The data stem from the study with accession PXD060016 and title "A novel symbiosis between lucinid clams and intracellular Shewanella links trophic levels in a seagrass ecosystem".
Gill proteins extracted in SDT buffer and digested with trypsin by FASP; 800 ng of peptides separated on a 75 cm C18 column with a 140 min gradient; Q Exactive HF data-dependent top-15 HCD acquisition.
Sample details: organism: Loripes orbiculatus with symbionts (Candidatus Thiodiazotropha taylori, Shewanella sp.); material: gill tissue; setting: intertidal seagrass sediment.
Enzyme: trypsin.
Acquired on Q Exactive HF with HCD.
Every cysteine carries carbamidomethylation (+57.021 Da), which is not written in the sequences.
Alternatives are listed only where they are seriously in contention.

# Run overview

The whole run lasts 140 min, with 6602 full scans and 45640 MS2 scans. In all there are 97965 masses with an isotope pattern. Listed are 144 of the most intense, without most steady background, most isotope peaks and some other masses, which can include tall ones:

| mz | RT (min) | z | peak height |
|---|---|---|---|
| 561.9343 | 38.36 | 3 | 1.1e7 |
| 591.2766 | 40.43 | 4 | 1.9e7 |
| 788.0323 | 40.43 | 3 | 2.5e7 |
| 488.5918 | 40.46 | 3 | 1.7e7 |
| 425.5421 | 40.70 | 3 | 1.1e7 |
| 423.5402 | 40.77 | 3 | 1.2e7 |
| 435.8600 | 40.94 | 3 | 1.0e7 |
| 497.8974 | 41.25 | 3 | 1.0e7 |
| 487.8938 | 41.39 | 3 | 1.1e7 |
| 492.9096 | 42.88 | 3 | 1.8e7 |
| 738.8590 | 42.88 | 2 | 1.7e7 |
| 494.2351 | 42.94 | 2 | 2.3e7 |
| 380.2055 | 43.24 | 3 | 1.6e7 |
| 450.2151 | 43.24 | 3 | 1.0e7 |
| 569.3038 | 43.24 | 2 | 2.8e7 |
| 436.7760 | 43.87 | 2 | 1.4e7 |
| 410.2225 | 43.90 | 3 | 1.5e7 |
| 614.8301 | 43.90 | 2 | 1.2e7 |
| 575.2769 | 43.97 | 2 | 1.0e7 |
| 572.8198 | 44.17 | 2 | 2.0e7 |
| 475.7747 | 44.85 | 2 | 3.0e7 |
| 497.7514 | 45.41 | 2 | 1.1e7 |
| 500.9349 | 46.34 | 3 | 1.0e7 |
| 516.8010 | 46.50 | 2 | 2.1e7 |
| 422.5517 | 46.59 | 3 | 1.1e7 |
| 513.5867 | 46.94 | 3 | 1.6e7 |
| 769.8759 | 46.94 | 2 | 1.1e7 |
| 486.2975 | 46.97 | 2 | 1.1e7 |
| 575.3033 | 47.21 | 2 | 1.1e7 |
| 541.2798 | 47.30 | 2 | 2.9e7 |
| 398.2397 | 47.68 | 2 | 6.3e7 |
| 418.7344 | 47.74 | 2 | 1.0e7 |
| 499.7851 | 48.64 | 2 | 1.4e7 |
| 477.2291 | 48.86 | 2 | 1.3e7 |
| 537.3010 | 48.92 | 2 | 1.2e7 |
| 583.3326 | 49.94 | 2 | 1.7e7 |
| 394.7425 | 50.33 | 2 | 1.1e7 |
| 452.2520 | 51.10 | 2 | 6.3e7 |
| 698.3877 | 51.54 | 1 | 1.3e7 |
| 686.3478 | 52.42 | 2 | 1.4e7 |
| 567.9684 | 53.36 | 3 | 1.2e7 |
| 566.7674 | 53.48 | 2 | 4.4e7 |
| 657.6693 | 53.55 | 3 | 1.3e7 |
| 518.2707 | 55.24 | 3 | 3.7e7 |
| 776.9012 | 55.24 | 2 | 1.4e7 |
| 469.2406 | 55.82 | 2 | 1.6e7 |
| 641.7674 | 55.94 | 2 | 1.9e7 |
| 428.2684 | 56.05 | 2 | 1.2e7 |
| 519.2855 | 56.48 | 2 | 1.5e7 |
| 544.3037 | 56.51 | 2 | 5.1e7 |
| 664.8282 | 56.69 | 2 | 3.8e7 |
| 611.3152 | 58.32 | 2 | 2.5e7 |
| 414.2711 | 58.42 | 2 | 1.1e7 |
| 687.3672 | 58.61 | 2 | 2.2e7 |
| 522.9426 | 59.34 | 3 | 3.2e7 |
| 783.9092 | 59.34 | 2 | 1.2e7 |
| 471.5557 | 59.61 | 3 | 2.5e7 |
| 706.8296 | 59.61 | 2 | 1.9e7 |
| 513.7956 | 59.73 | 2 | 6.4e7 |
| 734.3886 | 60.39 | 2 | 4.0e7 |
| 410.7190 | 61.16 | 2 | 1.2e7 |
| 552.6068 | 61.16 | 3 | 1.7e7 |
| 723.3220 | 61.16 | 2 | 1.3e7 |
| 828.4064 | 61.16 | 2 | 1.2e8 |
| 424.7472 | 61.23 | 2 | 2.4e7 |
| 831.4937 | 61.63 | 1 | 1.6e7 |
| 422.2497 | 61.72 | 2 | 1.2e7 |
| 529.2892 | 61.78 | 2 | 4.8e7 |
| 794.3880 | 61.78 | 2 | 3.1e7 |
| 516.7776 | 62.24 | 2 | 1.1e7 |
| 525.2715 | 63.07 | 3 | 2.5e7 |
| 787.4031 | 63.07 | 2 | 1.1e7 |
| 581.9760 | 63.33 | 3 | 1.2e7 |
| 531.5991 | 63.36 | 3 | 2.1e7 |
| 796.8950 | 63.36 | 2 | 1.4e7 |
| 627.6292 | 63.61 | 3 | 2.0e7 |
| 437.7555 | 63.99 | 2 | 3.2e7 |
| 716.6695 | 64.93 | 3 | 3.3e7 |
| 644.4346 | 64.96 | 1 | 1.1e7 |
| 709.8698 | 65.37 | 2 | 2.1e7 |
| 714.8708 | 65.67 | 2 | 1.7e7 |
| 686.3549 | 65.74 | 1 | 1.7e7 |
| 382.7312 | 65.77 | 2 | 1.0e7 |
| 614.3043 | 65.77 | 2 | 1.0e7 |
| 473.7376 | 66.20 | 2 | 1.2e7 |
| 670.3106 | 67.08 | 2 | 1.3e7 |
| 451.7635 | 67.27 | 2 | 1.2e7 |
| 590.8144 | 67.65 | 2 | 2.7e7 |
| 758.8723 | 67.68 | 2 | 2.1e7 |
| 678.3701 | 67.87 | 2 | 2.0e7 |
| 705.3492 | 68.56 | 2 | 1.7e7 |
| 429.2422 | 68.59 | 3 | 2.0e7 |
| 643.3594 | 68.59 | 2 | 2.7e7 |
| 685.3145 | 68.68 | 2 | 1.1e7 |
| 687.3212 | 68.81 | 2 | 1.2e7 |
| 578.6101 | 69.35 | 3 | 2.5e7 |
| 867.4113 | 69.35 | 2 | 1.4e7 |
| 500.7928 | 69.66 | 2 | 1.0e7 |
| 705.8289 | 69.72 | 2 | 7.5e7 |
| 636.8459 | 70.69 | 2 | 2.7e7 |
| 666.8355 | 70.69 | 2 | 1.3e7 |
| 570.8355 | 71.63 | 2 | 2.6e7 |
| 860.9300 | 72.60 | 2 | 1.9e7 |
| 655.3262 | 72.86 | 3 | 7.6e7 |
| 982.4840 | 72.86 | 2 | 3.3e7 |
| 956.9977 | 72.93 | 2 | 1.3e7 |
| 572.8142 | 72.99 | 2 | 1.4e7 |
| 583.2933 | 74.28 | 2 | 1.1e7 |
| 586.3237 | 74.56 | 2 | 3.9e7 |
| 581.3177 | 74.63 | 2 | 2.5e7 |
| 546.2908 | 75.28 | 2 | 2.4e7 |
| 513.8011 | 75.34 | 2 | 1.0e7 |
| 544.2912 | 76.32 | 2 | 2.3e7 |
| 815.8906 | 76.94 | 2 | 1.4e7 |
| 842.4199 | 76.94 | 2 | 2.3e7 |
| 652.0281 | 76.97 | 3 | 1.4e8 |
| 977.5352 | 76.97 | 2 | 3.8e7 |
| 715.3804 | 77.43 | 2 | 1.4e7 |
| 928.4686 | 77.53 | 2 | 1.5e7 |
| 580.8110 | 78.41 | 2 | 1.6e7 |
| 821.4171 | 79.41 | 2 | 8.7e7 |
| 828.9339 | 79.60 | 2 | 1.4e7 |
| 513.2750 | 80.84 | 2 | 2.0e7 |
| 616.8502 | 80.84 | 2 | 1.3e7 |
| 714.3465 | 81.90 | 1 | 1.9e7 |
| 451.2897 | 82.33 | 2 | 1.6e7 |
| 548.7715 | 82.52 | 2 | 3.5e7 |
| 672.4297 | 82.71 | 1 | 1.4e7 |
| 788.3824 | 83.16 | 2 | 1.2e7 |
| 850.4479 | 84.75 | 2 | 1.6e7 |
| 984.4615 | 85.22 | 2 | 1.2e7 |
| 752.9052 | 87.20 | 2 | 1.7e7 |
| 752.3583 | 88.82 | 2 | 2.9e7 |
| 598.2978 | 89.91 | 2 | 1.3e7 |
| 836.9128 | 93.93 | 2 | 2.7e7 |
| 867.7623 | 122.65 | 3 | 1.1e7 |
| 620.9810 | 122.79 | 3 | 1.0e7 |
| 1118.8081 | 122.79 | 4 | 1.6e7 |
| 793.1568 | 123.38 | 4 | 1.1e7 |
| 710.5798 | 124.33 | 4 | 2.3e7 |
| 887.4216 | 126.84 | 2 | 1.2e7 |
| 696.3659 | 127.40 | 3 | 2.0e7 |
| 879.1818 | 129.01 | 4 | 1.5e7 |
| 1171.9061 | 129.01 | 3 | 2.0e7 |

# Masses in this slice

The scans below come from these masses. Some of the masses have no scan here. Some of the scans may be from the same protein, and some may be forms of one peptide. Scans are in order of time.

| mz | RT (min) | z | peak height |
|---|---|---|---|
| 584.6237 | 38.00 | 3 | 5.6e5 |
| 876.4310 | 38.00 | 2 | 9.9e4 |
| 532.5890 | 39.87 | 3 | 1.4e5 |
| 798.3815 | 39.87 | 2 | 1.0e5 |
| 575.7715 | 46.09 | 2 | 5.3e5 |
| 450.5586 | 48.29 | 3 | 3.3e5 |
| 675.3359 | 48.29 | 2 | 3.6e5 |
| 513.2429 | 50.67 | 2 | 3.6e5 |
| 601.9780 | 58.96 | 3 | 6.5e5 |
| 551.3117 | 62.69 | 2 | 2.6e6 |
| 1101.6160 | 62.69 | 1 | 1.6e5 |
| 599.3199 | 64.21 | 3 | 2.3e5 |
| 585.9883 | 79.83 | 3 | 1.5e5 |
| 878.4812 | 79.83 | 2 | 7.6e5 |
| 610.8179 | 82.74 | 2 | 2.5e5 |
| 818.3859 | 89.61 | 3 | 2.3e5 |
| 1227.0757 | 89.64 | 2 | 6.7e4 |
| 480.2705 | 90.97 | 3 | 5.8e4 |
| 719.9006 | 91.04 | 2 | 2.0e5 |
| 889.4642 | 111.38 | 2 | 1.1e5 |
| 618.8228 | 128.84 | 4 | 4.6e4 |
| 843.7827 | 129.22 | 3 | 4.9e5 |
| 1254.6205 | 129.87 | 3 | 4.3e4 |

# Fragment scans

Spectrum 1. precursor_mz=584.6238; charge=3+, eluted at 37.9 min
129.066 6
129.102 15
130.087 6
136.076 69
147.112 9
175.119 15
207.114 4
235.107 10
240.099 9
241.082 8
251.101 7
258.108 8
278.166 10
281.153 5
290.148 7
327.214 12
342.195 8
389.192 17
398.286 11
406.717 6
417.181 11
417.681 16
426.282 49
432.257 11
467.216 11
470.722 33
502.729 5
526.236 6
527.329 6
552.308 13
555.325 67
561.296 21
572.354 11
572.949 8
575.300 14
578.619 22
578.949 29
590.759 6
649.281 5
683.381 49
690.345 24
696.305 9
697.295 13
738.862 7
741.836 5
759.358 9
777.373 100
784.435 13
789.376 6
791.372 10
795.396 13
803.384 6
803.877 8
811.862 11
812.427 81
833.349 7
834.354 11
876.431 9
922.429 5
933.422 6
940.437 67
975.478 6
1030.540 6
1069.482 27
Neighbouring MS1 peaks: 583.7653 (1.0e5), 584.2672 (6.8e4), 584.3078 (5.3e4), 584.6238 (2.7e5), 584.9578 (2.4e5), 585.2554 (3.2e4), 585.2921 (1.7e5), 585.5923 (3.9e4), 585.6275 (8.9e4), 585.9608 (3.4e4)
Matched peaks:
147.112 → y1
432.257 → y3
561.296 → y4
281.153 → y4(2+)
690.345 → y5
777.373 → y6
389.192 → y6(2+)
940.437 → y7
470.722 → y7(2+)
1069.482 → y8
327.214 → b3
426.282 → b4
555.325 → b5
278.166 → b5(2+)
683.381 → b6
342.195 → b6(2+)
812.427 → b7
406.717 → b7(2+)
738.862 → b12(2+)
803.384 → b13(2+)
129.102 → y1-H2O
130.087 → y1-NH3
759.358 → y6-H2O
922.429 → y7-H2O
526.236 → y8-H2O(2+)
590.759 → y9-NH3(2+)
789.376 → y13-H2O(2+)
795.396 → b7-NH3
398.286 → a4
527.329 → a5
784.435 → a7
578.619 → precursor-H2O(3+)
578.949 → precursor-NH3(3+)
876.431 → precursor(2+)
240.099 → int. EQ-H2O
251.101 → int. YS
258.108 → int. EQ
136.076 → immonium Y
Best candidate: RAVVEQEYSEEREK - confident
From: Small ribosomal subunit protein bS1 (rpsA, A0A9E4T5Q6, Candidatus Thiodiazotropha)

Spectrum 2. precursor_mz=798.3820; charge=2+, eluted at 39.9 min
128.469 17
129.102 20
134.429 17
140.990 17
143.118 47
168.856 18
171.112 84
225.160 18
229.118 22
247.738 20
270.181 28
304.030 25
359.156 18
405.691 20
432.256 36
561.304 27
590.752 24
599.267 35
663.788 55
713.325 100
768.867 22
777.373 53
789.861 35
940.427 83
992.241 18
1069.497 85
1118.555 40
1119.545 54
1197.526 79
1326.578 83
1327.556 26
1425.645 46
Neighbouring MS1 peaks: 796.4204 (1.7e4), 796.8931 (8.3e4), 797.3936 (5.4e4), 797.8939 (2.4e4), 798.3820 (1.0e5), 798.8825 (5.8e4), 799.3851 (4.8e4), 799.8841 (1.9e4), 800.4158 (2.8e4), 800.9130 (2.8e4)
Compared with scan 1, this peptide measures about 156.10 Da lighter. Recurring here: that scan's y3, y4, y6, y7 and y8. Moved by the same mass: scan 1's b3 to 171.112 (b2 here), b4 to 270.181 (b3 here).
Matched peaks:
432.256 → y3
561.304 → y4
777.373 → y6
940.427 → y7
1069.497 → y8
1197.526 → y9
599.267 → y9(2+)
1326.578 → y10
663.788 → y10(2+)
1425.645 → y11
713.325 → y11(2+)
171.112 → b2
270.181 → b3
129.102 → y1-H2O
590.752 → y9-NH3(2+)
143.118 → a2
789.861 → precursor-NH3(2+)
229.118 → int. VE
Best candidate: AVVEQEYSEEREK - confident
From: Small ribosomal subunit protein bS1 (rpsA, A0A9E4T5Q6, Candidatus Thiodiazotropha)

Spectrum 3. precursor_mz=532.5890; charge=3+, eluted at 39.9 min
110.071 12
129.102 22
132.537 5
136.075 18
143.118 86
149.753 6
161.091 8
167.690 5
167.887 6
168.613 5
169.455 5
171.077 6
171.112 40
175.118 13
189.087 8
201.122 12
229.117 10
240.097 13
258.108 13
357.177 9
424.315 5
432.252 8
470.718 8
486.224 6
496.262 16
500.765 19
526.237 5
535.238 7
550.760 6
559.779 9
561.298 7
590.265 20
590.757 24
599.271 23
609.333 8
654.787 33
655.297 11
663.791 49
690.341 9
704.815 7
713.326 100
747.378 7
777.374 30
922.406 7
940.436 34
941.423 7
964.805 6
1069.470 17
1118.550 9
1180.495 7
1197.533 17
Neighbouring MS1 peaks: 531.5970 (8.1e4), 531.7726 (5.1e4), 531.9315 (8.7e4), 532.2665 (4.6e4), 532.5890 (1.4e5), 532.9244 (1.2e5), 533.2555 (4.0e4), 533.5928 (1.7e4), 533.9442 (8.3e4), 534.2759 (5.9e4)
Same neutral mass as scan 2, in a different charge state and at about the same time. Shared peaks include scan 2's y3, y4, y6, y7, y9, y9(2+), y10(2+) and y11(2+).
Matched peaks:
432.252 → y3
561.298 → y4
690.341 → y5
777.374 → y6
940.436 → y7
470.718 → y7(2+)
1069.470 → y8
535.238 → y8(2+)
1197.533 → y9
599.271 → y9(2+)
663.791 → y10(2+)
713.326 → y11(2+)
171.112 → b2
129.102 → y1-H2O
526.237 → y8-H2O(2+)
1180.495 → y9-NH3
590.265 → y9-H2O(2+)
590.757 → y9-NH3(2+)
654.787 → y10-H2O(2+)
704.815 → y11-NH3(2+)
143.118 → a2
201.122 → int. VE-CO
229.117 → int. VE
240.097 → int. EQ-H2O
258.108 → int. EQ
357.177 → int. VEQ
136.075 → immonium Y
Best candidate: AVVEQEYSEEREK - confident
From: Small ribosomal subunit protein bS1 (rpsA, A0A9E4T5Q6, Candidatus Thiodiazotropha)

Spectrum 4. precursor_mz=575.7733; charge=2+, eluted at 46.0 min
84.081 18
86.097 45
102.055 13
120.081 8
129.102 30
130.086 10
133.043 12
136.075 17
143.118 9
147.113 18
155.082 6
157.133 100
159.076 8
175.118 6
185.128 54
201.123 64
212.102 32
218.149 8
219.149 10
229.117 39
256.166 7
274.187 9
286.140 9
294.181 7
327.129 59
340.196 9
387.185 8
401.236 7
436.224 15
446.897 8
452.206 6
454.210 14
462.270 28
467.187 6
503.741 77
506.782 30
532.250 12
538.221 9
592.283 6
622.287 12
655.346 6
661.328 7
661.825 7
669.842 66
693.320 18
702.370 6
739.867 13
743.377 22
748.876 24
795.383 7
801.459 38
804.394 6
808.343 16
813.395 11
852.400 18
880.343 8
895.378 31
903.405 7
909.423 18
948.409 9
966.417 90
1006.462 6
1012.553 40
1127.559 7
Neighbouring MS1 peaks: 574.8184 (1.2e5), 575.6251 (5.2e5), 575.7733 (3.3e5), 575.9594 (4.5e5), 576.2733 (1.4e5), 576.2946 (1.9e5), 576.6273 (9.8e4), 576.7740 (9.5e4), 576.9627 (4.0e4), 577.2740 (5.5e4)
Matched peaks:
147.113 → y1
436.224 → y4
622.287 → y6
693.320 → y7
808.343 → y8
895.378 → y9
966.417 → y10
185.128 → b2
256.166 → b3
903.405 → b10
129.102 → y1-H2O
130.086 → y1-NH3
948.409 → y10-H2O
157.133 → a2
84.081 → immonium K-NH3
86.097 → immonium L/I
Best candidate: AIASDAADGMTK - confident
Another precursor seems to contribute: VEGTPNDPNPNKPFAK, 3+, precursor 575.62. Ions: y2 218.149, b2 229.117, b3 286.140, b4 387.185, y4 462.270, y7 801.459, y9 1012.553

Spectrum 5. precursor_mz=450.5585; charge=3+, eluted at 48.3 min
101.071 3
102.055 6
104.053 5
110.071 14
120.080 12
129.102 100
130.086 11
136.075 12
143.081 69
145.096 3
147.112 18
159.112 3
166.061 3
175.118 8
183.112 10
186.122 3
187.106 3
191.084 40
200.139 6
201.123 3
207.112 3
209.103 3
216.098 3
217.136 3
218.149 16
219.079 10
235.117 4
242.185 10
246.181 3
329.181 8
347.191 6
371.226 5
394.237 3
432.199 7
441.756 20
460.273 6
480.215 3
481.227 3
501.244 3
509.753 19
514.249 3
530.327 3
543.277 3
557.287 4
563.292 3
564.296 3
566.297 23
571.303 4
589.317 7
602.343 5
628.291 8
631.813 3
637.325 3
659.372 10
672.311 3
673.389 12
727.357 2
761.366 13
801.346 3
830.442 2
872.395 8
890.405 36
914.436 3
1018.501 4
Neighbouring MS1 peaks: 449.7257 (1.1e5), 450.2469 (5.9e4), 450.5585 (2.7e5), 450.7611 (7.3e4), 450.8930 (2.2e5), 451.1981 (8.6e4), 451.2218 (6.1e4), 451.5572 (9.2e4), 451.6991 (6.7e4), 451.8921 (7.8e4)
Matched peaks:
147.112 → y1
218.149 → y2
347.191 → y3
460.273 → y4
589.317 → y5
761.366 → y7
1018.501 → y9
509.753 → y9(2+)
566.297 → y10(2+)
631.813 → y11(2+)
219.079 → b2
129.102 → y1-H2O
130.086 → y1-NH3
200.139 → y2-H2O
201.123 → y2-NH3
329.181 → y3-H2O
571.303 → y5-H2O
501.244 → y9-NH3(2+)
557.287 → y10-H2O(2+)
191.084 → a2
371.226 → int. LKE
102.055 → immonium E
104.053 → immonium M
Best candidate: SMLKEGDEIEAK - confident
From: Small ribosomal subunit protein bS1 (rpsA, A0A9E4T5Q6, Candidatus Thiodiazotropha)

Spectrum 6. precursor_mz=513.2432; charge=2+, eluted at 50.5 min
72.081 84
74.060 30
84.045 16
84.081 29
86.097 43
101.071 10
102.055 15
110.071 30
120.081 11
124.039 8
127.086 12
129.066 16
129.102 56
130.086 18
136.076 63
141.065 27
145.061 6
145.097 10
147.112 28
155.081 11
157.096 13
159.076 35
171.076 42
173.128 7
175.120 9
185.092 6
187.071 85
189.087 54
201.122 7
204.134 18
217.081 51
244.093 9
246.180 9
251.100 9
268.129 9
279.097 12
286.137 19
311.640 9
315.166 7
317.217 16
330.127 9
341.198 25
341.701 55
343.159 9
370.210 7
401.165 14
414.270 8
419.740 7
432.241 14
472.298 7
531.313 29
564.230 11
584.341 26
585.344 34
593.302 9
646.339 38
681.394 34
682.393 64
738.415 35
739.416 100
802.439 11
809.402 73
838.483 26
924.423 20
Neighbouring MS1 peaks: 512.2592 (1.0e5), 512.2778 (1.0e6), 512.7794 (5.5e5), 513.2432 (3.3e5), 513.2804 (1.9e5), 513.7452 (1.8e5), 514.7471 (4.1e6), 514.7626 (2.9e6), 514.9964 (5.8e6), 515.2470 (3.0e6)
Matched peaks:
147.112 → y1
246.180 → y2
317.217 → y3
432.241 → y4
531.313 → y5
646.339 → y6
809.402 → y7
924.423 → y8
217.081 → b2
129.102 → y1-H2O
130.086 → y1-NH3
74.060 → a1
189.087 → a2
286.137 → int. VDA
330.127 → int. DVD
401.165 → int. DVDA
72.081 → immonium V
84.081 → immonium K-NH3
136.076 → immonium Y
Best candidate: TDYDVDAVK - confident

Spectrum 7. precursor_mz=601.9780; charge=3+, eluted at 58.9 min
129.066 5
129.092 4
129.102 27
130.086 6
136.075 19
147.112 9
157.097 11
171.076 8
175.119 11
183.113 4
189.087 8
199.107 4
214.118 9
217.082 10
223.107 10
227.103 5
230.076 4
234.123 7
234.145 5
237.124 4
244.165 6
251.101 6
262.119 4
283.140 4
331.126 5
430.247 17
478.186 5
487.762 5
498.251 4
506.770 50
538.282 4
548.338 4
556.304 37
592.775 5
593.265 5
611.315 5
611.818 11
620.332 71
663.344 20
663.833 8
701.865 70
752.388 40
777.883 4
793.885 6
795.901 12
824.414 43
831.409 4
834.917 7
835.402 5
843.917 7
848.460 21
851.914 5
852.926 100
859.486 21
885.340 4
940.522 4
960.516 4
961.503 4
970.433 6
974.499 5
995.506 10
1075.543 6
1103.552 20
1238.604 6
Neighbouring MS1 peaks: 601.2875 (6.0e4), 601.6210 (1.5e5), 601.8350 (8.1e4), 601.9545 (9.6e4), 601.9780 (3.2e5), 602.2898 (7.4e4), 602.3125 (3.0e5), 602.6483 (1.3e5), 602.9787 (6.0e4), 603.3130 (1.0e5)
Matched peaks:
175.119 → y1
506.770 → y8(2+)
556.304 → y9(2+)
620.332 → y10(2+)
701.865 → y11(2+)
752.388 → y12(2+)
795.901 → y13(2+)
824.414 → y14(2+)
852.926 → y15(2+)
157.097 → b2
214.118 → b3
995.506 → y8-NH3
611.818 → y10-NH3(2+)
843.917 → y15-H2O(2+)
283.140 → b4-H2O
129.102 → a2
171.076 → int. ST-H2O
189.087 → int. ST
136.075 → immonium Y
Best candidate: VGGSTYQVPCEVRPVR - confident
From: Small ribosomal subunit protein uS7 (rpsG, A0A1S2AIY9, Shewanella algae)

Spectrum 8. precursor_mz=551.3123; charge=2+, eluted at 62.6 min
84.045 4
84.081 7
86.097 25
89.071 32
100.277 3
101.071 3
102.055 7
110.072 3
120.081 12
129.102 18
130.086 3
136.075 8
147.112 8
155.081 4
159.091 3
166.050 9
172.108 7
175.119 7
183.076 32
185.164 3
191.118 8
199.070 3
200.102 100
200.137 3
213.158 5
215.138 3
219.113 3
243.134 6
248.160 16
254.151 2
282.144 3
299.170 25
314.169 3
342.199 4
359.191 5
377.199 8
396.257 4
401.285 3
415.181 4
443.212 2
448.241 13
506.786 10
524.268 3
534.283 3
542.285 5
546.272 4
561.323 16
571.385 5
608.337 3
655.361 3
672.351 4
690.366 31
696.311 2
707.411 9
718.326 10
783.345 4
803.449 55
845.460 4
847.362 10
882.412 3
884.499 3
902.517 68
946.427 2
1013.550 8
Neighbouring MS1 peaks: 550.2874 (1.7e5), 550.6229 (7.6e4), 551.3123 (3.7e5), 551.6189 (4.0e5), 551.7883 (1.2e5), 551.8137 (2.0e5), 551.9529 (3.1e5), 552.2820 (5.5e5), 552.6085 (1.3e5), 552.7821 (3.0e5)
Matched peaks:
147.112 → y1
248.160 → y2
377.199 → y3
448.241 → y4
561.323 → y5
690.366 → y6
803.449 → y7
902.517 → y8
200.102 → b2
299.170 → b3
129.102 → y1-H2O
130.086 → y1-NH3
359.191 → y3-H2O
672.351 → y6-H2O
884.499 → y8-H2O
1013.550 → y9-NH3
506.786 → y9-H2O(2+)
183.076 → b2-NH3
282.144 → b3-NH3
524.268 → b5-NH3
707.411 → b7-H2O
172.108 → a2
185.164 → int. VL-CO
213.158 → int. VL
215.138 → int. LE-CO
243.134 → int. LE
314.169 → int. EIA
342.199 → int. VLE
443.212 → int. EIAE
84.045 → immonium E-H2O
84.081 → immonium K-NH3
86.097 → immonium L/I
101.071 → immonium Q
102.055 → immonium E
Best candidate: AQVLEIAETK - confident

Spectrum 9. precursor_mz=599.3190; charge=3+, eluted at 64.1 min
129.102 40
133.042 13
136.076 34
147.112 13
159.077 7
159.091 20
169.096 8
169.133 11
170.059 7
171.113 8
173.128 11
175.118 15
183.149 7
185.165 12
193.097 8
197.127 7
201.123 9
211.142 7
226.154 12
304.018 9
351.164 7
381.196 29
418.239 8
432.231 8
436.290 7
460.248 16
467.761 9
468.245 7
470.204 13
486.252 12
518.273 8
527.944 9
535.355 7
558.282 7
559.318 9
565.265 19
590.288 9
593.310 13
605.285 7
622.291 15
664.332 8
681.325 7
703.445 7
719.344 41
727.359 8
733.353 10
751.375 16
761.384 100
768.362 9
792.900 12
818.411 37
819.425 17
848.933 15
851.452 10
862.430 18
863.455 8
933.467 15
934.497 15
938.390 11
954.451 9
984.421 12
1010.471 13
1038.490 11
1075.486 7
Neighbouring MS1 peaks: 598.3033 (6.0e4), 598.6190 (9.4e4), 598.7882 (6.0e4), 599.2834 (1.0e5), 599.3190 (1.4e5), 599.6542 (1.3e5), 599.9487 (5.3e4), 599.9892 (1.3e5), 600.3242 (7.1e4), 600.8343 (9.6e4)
Matched peaks: no assignments
Best candidate: no peptide assigned

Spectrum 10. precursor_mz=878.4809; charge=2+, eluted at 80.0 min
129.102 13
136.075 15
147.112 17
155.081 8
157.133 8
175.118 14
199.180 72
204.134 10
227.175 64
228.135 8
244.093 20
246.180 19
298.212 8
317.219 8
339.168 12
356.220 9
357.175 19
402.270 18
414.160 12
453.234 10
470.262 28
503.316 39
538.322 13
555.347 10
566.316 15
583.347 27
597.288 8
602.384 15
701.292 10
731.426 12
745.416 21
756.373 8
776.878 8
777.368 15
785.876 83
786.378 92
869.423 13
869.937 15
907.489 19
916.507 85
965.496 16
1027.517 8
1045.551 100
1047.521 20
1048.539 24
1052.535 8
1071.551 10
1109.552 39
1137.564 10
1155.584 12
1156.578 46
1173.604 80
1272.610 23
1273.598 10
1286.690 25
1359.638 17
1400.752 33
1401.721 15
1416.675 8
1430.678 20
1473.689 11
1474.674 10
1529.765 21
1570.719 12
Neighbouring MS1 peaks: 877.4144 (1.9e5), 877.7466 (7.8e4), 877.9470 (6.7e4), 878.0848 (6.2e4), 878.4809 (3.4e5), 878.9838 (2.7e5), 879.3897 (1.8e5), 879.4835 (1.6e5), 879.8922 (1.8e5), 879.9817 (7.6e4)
Matched peaks:
147.112 → y1
246.180 → y2
402.270 → y4
503.316 → y5
602.384 → y6
731.426 → y7
916.507 → y9
1045.551 → y10
1173.604 → y11
1286.690 → y12
1400.752 → y13
1529.765 → y14
227.175 → b2
356.220 → b3
470.262 → b4
583.347 → b5
129.102 → y1-H2O
1155.584 → y11-H2O
1156.578 → y11-NH3
453.234 → b4-NH3
566.316 → b5-NH3
199.180 → a2
555.347 → a5
228.135 → int. NL
244.093 → int. EN
339.168 → int. LEN-H2O
357.175 → int. LEN
Best candidate: LLENLQEGQEVTGVVK - confident
From: Small ribosomal subunit protein bS1 (rpsA, A0A9E4T5Q6, Candidatus Thiodiazotropha)

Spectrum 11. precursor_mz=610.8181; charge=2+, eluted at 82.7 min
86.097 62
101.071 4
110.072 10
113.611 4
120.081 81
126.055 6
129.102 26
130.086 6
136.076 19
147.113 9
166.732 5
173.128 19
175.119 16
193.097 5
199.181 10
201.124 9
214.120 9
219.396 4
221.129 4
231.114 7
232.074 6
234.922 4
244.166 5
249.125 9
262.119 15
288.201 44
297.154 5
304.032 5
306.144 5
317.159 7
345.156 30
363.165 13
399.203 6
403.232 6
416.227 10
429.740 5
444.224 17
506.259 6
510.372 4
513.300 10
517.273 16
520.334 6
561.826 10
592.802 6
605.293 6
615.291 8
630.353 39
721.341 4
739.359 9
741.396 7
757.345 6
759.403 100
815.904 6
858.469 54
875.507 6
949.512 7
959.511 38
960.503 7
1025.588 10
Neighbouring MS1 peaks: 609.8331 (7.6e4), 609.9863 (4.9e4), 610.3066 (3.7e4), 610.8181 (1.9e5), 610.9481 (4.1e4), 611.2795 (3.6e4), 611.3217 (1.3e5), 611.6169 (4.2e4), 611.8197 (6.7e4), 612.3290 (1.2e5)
Matched peaks:
175.119 → y1
288.201 → y2
403.232 → y3
517.273 → y4
630.353 → y5
759.403 → y6
858.469 → y7
429.740 → y7(2+)
959.511 → y8
262.119 → b3
363.165 → b4
741.396 → y6-H2O
345.156 → b4-H2O
444.224 → b5-H2O
173.128 → int. TV-CO
201.124 → int. TV
221.129 → int. FT-CO
231.114 → int. FT-H2O
249.125 → int. FT
306.144 → int. GFT
86.097 → immonium L/I
120.081 → immonium F
Best candidate: GGFTVELNDIR - confident
From: Small ribosomal subunit protein bS1 (rpsA, A0A9E4T5Q6, Candidatus Thiodiazotropha)

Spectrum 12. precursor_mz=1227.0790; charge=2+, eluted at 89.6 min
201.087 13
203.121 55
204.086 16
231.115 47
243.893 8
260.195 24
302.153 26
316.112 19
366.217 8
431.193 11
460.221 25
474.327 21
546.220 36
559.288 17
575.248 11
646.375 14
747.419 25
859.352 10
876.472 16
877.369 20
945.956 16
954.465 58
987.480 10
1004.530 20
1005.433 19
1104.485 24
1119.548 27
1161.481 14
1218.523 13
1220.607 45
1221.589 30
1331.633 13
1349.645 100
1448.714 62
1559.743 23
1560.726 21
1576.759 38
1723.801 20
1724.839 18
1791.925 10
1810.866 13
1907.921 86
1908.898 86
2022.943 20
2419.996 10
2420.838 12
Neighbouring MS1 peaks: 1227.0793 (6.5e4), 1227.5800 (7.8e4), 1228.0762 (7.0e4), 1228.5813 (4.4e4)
Matched peaks:
260.195 → y2
474.327 → y4
646.375 → y6
747.419 → y7
876.472 → y8
1004.530 → y9
1119.548 → y10
1220.607 → y11
1349.645 → y12
1448.714 → y13
1576.759 → y14
1810.866 → y16
1907.921 → y17
954.465 → y17(2+)
2022.943 → y18
231.115 → b2
302.153 → b3
431.193 → b4
546.220 → b5
877.369 → b8
1005.433 → b9
1104.485 → b10
987.480 → y9-NH3
1331.633 → y12-H2O
1559.743 → y14-NH3
945.956 → y17-NH3(2+)
859.352 → b8-H2O
203.121 → a2
201.087 → int. AE
316.112 → int. AED
460.221 → int. PSFQ
559.288 → int. PSFQV
Best candidate: MVAEDPSFQVETDQETGDTILK - confident

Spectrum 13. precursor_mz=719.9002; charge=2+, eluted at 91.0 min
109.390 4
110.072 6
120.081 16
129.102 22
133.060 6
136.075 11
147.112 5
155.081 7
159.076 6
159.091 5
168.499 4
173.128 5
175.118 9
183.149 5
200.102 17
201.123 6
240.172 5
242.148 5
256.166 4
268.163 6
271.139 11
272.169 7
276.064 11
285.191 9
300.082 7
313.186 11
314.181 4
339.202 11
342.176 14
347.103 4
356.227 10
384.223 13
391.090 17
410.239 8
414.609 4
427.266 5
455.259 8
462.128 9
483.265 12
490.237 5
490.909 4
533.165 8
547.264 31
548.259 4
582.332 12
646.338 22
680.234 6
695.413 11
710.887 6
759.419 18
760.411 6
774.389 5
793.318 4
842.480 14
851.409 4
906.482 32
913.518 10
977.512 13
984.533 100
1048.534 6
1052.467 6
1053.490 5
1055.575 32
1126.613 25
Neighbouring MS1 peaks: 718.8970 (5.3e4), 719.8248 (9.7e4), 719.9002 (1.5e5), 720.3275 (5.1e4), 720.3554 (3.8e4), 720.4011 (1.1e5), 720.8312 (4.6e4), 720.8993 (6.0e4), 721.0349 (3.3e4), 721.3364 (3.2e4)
Matched peaks:
175.118 → y1
774.389 → y6
984.533 → y8
1055.575 → y9
1126.613 → y10
200.102 → b3
313.186 → b4
384.223 → b5
455.259 → b6
285.191 → a4
356.227 → a5
427.266 → a6
710.887 → precursor-H2O(2+)
242.148 → int. GAL
256.166 → int. ALA
Best candidate: AGALAAPIEIVEER - probable
From: Protein translocase subunit SecD (secD, A0A944MCE8, Candidatus Thiodiazotropha)

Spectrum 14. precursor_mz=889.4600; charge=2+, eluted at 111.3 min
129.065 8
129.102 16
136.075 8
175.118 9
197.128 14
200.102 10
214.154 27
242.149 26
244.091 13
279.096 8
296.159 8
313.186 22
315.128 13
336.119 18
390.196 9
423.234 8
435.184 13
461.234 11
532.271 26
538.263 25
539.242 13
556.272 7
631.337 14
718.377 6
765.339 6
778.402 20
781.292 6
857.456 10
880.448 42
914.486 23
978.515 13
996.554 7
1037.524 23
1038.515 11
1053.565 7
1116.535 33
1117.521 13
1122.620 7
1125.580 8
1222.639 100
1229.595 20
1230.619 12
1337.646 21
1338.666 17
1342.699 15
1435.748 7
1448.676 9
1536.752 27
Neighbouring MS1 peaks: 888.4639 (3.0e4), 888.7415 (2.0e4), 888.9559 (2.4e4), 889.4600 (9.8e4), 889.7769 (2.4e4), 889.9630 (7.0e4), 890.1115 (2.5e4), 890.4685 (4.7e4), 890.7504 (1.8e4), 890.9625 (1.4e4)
Matched peaks:
390.196 → y3
461.234 → y4
532.271 → y5
631.337 → y6
778.402 → y7
978.515 → y9
1125.580 → y10
1222.639 → y11
1337.646 → y12
1536.752 → y14
242.149 → b2
313.186 → b3
556.272 → b5
129.102 → y1-H2O
296.159 → b3-NH3
423.234 → b4-H2O
538.263 → b5-H2O
539.242 → b5-NH3
1229.595 → b11-NH3
214.154 → a2
880.448 → precursor-H2O(2+)
200.102 → int. AQ
244.091 → int. QD
315.128 → int. AQD
Best candidate: QLAQDPFSLFVAANEK - confident
From: Small ribosomal subunit protein bS1 (rpsA, A0A9E4T5Q6, Candidatus Thiodiazotropha)

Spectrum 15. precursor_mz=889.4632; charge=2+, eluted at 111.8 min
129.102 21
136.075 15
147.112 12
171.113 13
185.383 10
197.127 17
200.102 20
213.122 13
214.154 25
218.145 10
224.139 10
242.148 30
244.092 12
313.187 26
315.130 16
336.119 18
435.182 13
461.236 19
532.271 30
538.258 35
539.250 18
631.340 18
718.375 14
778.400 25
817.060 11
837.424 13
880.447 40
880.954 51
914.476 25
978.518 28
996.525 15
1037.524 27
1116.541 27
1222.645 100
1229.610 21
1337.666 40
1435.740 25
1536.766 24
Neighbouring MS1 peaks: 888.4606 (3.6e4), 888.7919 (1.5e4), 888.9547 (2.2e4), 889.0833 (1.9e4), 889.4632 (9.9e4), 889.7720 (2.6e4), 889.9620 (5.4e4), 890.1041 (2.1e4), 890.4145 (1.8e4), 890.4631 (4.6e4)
The same precursor as scan 14 and at about the same time. The peaks in common include that scan's y4, y5, y6, y7, y9, y11, y12 and y14.
Matched peaks:
147.112 → y1
461.236 → y4
532.271 → y5
631.340 → y6
778.400 → y7
978.518 → y9
1222.645 → y11
1337.666 → y12
1536.766 → y14
242.148 → b2
313.187 → b3
129.102 → y1-H2O
224.139 → b2-H2O
538.258 → b5-H2O
539.250 → b5-NH3
1229.610 → b11-NH3
214.154 → a2
880.447 → precursor-H2O(2+)
880.954 → precursor-NH3(2+)
171.113 → int. VA
200.102 → int. AQ
244.092 → int. QD
315.130 → int. AQD
Best candidate: QLAQDPFSLFVAANEK - confident
From: Small ribosomal subunit protein bS1 (rpsA, A0A9E4T5Q6, Candidatus Thiodiazotropha)

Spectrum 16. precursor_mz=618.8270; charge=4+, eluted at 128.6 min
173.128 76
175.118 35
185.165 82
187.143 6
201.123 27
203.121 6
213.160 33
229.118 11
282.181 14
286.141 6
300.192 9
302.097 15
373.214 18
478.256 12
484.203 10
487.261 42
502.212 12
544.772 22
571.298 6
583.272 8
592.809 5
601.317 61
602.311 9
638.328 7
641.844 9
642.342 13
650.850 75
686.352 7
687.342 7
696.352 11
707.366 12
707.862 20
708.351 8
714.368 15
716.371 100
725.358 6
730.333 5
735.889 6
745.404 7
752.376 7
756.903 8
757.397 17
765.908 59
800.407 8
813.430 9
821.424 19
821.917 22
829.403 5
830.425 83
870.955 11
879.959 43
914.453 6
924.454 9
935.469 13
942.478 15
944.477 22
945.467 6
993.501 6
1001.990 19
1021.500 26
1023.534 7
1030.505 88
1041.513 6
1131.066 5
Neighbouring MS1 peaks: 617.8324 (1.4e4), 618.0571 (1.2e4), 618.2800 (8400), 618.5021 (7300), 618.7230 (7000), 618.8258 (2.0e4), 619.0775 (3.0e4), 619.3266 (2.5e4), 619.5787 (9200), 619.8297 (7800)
Matched peaks:
175.118 → y1
745.404 → y5
487.261 → y7(2+)
544.772 → y8(2+)
601.317 → y9(2+)
650.850 → y10(2+)
716.371 → y11(2+)
765.908 → y12(2+)
830.425 → y13(2+)
879.959 → y14(2+)
944.477 → y15(2+)
1001.990 → y16(2+)
1030.505 → y17(2+)
687.342 → y17(3+)
213.160 → b2
300.192 → b3
714.368 → b7
813.430 → b8
942.478 → b9
478.256 → y7-H2O(2+)
592.809 → y9-NH3(2+)
641.844 → y10-H2O(2+)
642.342 → y10-NH3(2+)
707.366 → y11-H2O(2+)
707.862 → y11-NH3(2+)
756.903 → y12-H2O(2+)
757.397 → y12-NH3(2+)
821.424 → y13-H2O(2+)
821.917 → y13-NH3(2+)
870.955 → y14-H2O(2+)
935.469 → y15-H2O(2+)
1021.500 → y17-H2O(2+)
282.181 → b3-H2O
696.352 → b7-H2O
924.454 → b9-H2O
1023.534 → b10-H2O
185.165 → a2
173.128 → int. SL-CO
201.123 → int. SL
229.118 → int. EV
286.141 → int. LGD
302.097 → int. GDE
Best candidate: IVSLGDEVEVMVLDIDEERRR - confident
From: Small ribosomal subunit protein bS1 (rpsA, A0A9E4T5Q6, Candidatus Thiodiazotropha)

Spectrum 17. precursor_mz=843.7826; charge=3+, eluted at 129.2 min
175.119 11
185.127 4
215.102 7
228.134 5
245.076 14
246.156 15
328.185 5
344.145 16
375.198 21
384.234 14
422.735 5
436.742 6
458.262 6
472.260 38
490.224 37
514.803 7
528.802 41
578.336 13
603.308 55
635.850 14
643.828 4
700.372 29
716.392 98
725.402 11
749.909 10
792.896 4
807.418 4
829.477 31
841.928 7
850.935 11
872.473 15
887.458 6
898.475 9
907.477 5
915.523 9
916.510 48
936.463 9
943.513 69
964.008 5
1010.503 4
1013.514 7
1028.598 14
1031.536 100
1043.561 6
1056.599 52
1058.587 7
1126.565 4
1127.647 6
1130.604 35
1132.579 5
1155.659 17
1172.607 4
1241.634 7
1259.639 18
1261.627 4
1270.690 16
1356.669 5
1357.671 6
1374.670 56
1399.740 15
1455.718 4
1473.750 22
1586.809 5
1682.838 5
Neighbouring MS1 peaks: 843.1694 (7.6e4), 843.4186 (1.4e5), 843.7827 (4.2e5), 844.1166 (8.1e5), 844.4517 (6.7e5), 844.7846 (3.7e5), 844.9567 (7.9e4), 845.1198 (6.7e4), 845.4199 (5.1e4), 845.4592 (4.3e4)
Matched peaks:
175.119 → y1
246.156 → y2
375.198 → y3
490.224 → y4
603.308 → y5
716.392 → y6
829.477 → y7
916.510 → y8
1031.536 → y9
1130.604 → y10
1259.639 → y11
1374.670 → y12
1473.750 → y13
228.134 → b2
384.234 → b3
578.336 → b5
725.402 → b6
872.473 → b7
436.742 → b7(2+)
943.513 → b8
472.260 → b8(2+)
1056.599 → b9
528.802 → b9(2+)
1155.659 → b10
1270.690 → b11
635.850 → b11(2+)
1399.740 → b12
700.372 → b12(2+)
749.909 → b13(2+)
807.418 → b14(2+)
850.935 → b15(2+)
907.477 → b16(2+)
1241.634 → y11-H2O
1356.669 → y12-H2O
1455.718 → y13-H2O
1682.838 → b15-H2O
841.928 → b15-H2O(2+)
898.475 → b16-H2O(2+)
915.523 → a8
1028.598 → a9
185.127 → int. AI
215.102 → int. VD
245.076 → int. DE
328.185 → int. IVD
344.145 → int. VDE
1357.671 → y12-H2O M+1
Best candidate: VQRPPFFAIVDEVDSILIDEAR - confident
From: Preprotein translocase subunit SecA (secA, A0A9E4N600, Candidatus Thiodiazotropha)

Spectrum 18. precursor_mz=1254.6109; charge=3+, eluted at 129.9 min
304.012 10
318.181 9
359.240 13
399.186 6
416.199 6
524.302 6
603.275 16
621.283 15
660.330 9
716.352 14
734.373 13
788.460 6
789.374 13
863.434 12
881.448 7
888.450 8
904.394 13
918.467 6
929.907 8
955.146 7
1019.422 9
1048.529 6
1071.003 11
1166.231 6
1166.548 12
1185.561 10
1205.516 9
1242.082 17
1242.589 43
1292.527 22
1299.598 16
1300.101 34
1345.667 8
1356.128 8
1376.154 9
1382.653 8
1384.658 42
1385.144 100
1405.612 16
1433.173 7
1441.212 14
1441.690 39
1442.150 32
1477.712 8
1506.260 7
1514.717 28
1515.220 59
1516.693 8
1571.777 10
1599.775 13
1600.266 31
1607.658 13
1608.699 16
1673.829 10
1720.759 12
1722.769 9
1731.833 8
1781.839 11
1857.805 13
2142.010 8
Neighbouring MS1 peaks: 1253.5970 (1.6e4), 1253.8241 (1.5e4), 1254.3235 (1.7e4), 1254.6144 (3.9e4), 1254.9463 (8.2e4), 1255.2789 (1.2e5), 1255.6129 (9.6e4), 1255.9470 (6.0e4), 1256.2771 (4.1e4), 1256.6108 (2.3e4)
Matched peaks:
359.240 → y3
660.330 → y6
789.374 → y7
904.394 → y8
1019.422 → y9
1205.516 → y10
1292.527 → y11
1405.612 → y12
1607.658 → y14
1720.759 → y15
1857.805 → y16
1071.003 → y19(2+)
1242.082 → y23(2+)
1299.598 → y24(2+)
1356.128 → y25(2+)
1384.658 → y26(2+)
1441.212 → y27(2+)
1514.717 → y28(2+)
1599.775 → y30(2+)
621.283 → b6
734.373 → b7
881.448 → b8
1376.154 → y26-NH3(2+)
399.186 → b4-H2O
603.275 → b6-H2O
716.352 → b7-H2O
863.434 → b8-H2O
318.181 → int. FGI
1242.589 → y23(2+) M+1
1300.101 → y24(2+) M+1
1515.220 → y28(2+) M+1
1600.266 → y30(2+) M+1
Best candidate: SITDFGIFIGLDGGIDGLIHLSDISWDDEGEDAIR - confident
From: Small ribosomal subunit protein bS1 (rpsA, A0A9E4T5Q6, Candidatus Thiodiazotropha)

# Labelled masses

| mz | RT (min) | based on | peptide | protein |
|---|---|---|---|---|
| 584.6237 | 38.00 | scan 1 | RAVVEQEYSEEREK | rpsA |
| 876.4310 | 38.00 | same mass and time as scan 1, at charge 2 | RAVVEQEYSEEREK | rpsA |
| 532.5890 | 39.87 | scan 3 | AVVEQEYSEEREK | rpsA |
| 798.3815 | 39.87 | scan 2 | AVVEQEYSEEREK | rpsA |
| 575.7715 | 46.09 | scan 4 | AIASDAADGMTK | - |
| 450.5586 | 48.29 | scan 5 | SMLKEGDEIEAK | rpsA |
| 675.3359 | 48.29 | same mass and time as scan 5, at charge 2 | SMLKEGDEIEAK | rpsA |
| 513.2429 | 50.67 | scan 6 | TDYDVDAVK | - |
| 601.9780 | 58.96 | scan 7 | VGGSTYQVPCEVRPVR | rpsG |
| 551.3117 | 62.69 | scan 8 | AQVLEIAETK | - |
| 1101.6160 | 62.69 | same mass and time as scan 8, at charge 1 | AQVLEIAETK | - |
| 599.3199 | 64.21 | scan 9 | not assigned | - |
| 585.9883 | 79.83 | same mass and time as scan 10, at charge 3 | LLENLQEGQEVTGVVK | rpsA |
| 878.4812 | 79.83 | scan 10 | LLENLQEGQEVTGVVK | rpsA |
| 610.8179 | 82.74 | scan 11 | GGFTVELNDIR | rpsA |
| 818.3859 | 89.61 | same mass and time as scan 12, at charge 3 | MVAEDPSFQVETDQETGDTILK | - |
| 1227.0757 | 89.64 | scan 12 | MVAEDPSFQVETDQETGDTILK | - |
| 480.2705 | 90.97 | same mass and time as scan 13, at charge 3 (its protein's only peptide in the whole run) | AGALAAPIEIVEER | secD (rests on one peptide) |
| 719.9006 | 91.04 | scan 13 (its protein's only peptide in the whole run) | AGALAAPIEIVEER | secD (rests on one peptide) |
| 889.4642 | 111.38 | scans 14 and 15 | QLAQDPFSLFVAANEK | rpsA |
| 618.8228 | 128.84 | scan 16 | IVSLGDEVEVMVLDIDEERRR | rpsA |
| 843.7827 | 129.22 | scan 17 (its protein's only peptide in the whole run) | VQRPPFFAIVDEVDSILIDEAR | secA (rests on one peptide) |
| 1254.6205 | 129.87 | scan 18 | SITDFGIFIGLDGGIDGLIHLSDISWDDEGEDAIR | rpsA |

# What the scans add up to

- Scans 1, 2, 3, 5, 10, 11, 14, 15, 16 and 18: 8 peptides of Small ribosomal subunit protein bS1 (rpsA, A0A9E4T5Q6, Candidatus Thiodiazotropha). These scans cover residues 3-13, 56-85, 206-226, 258-292, 320-335 and 378-389 of its 443 residues.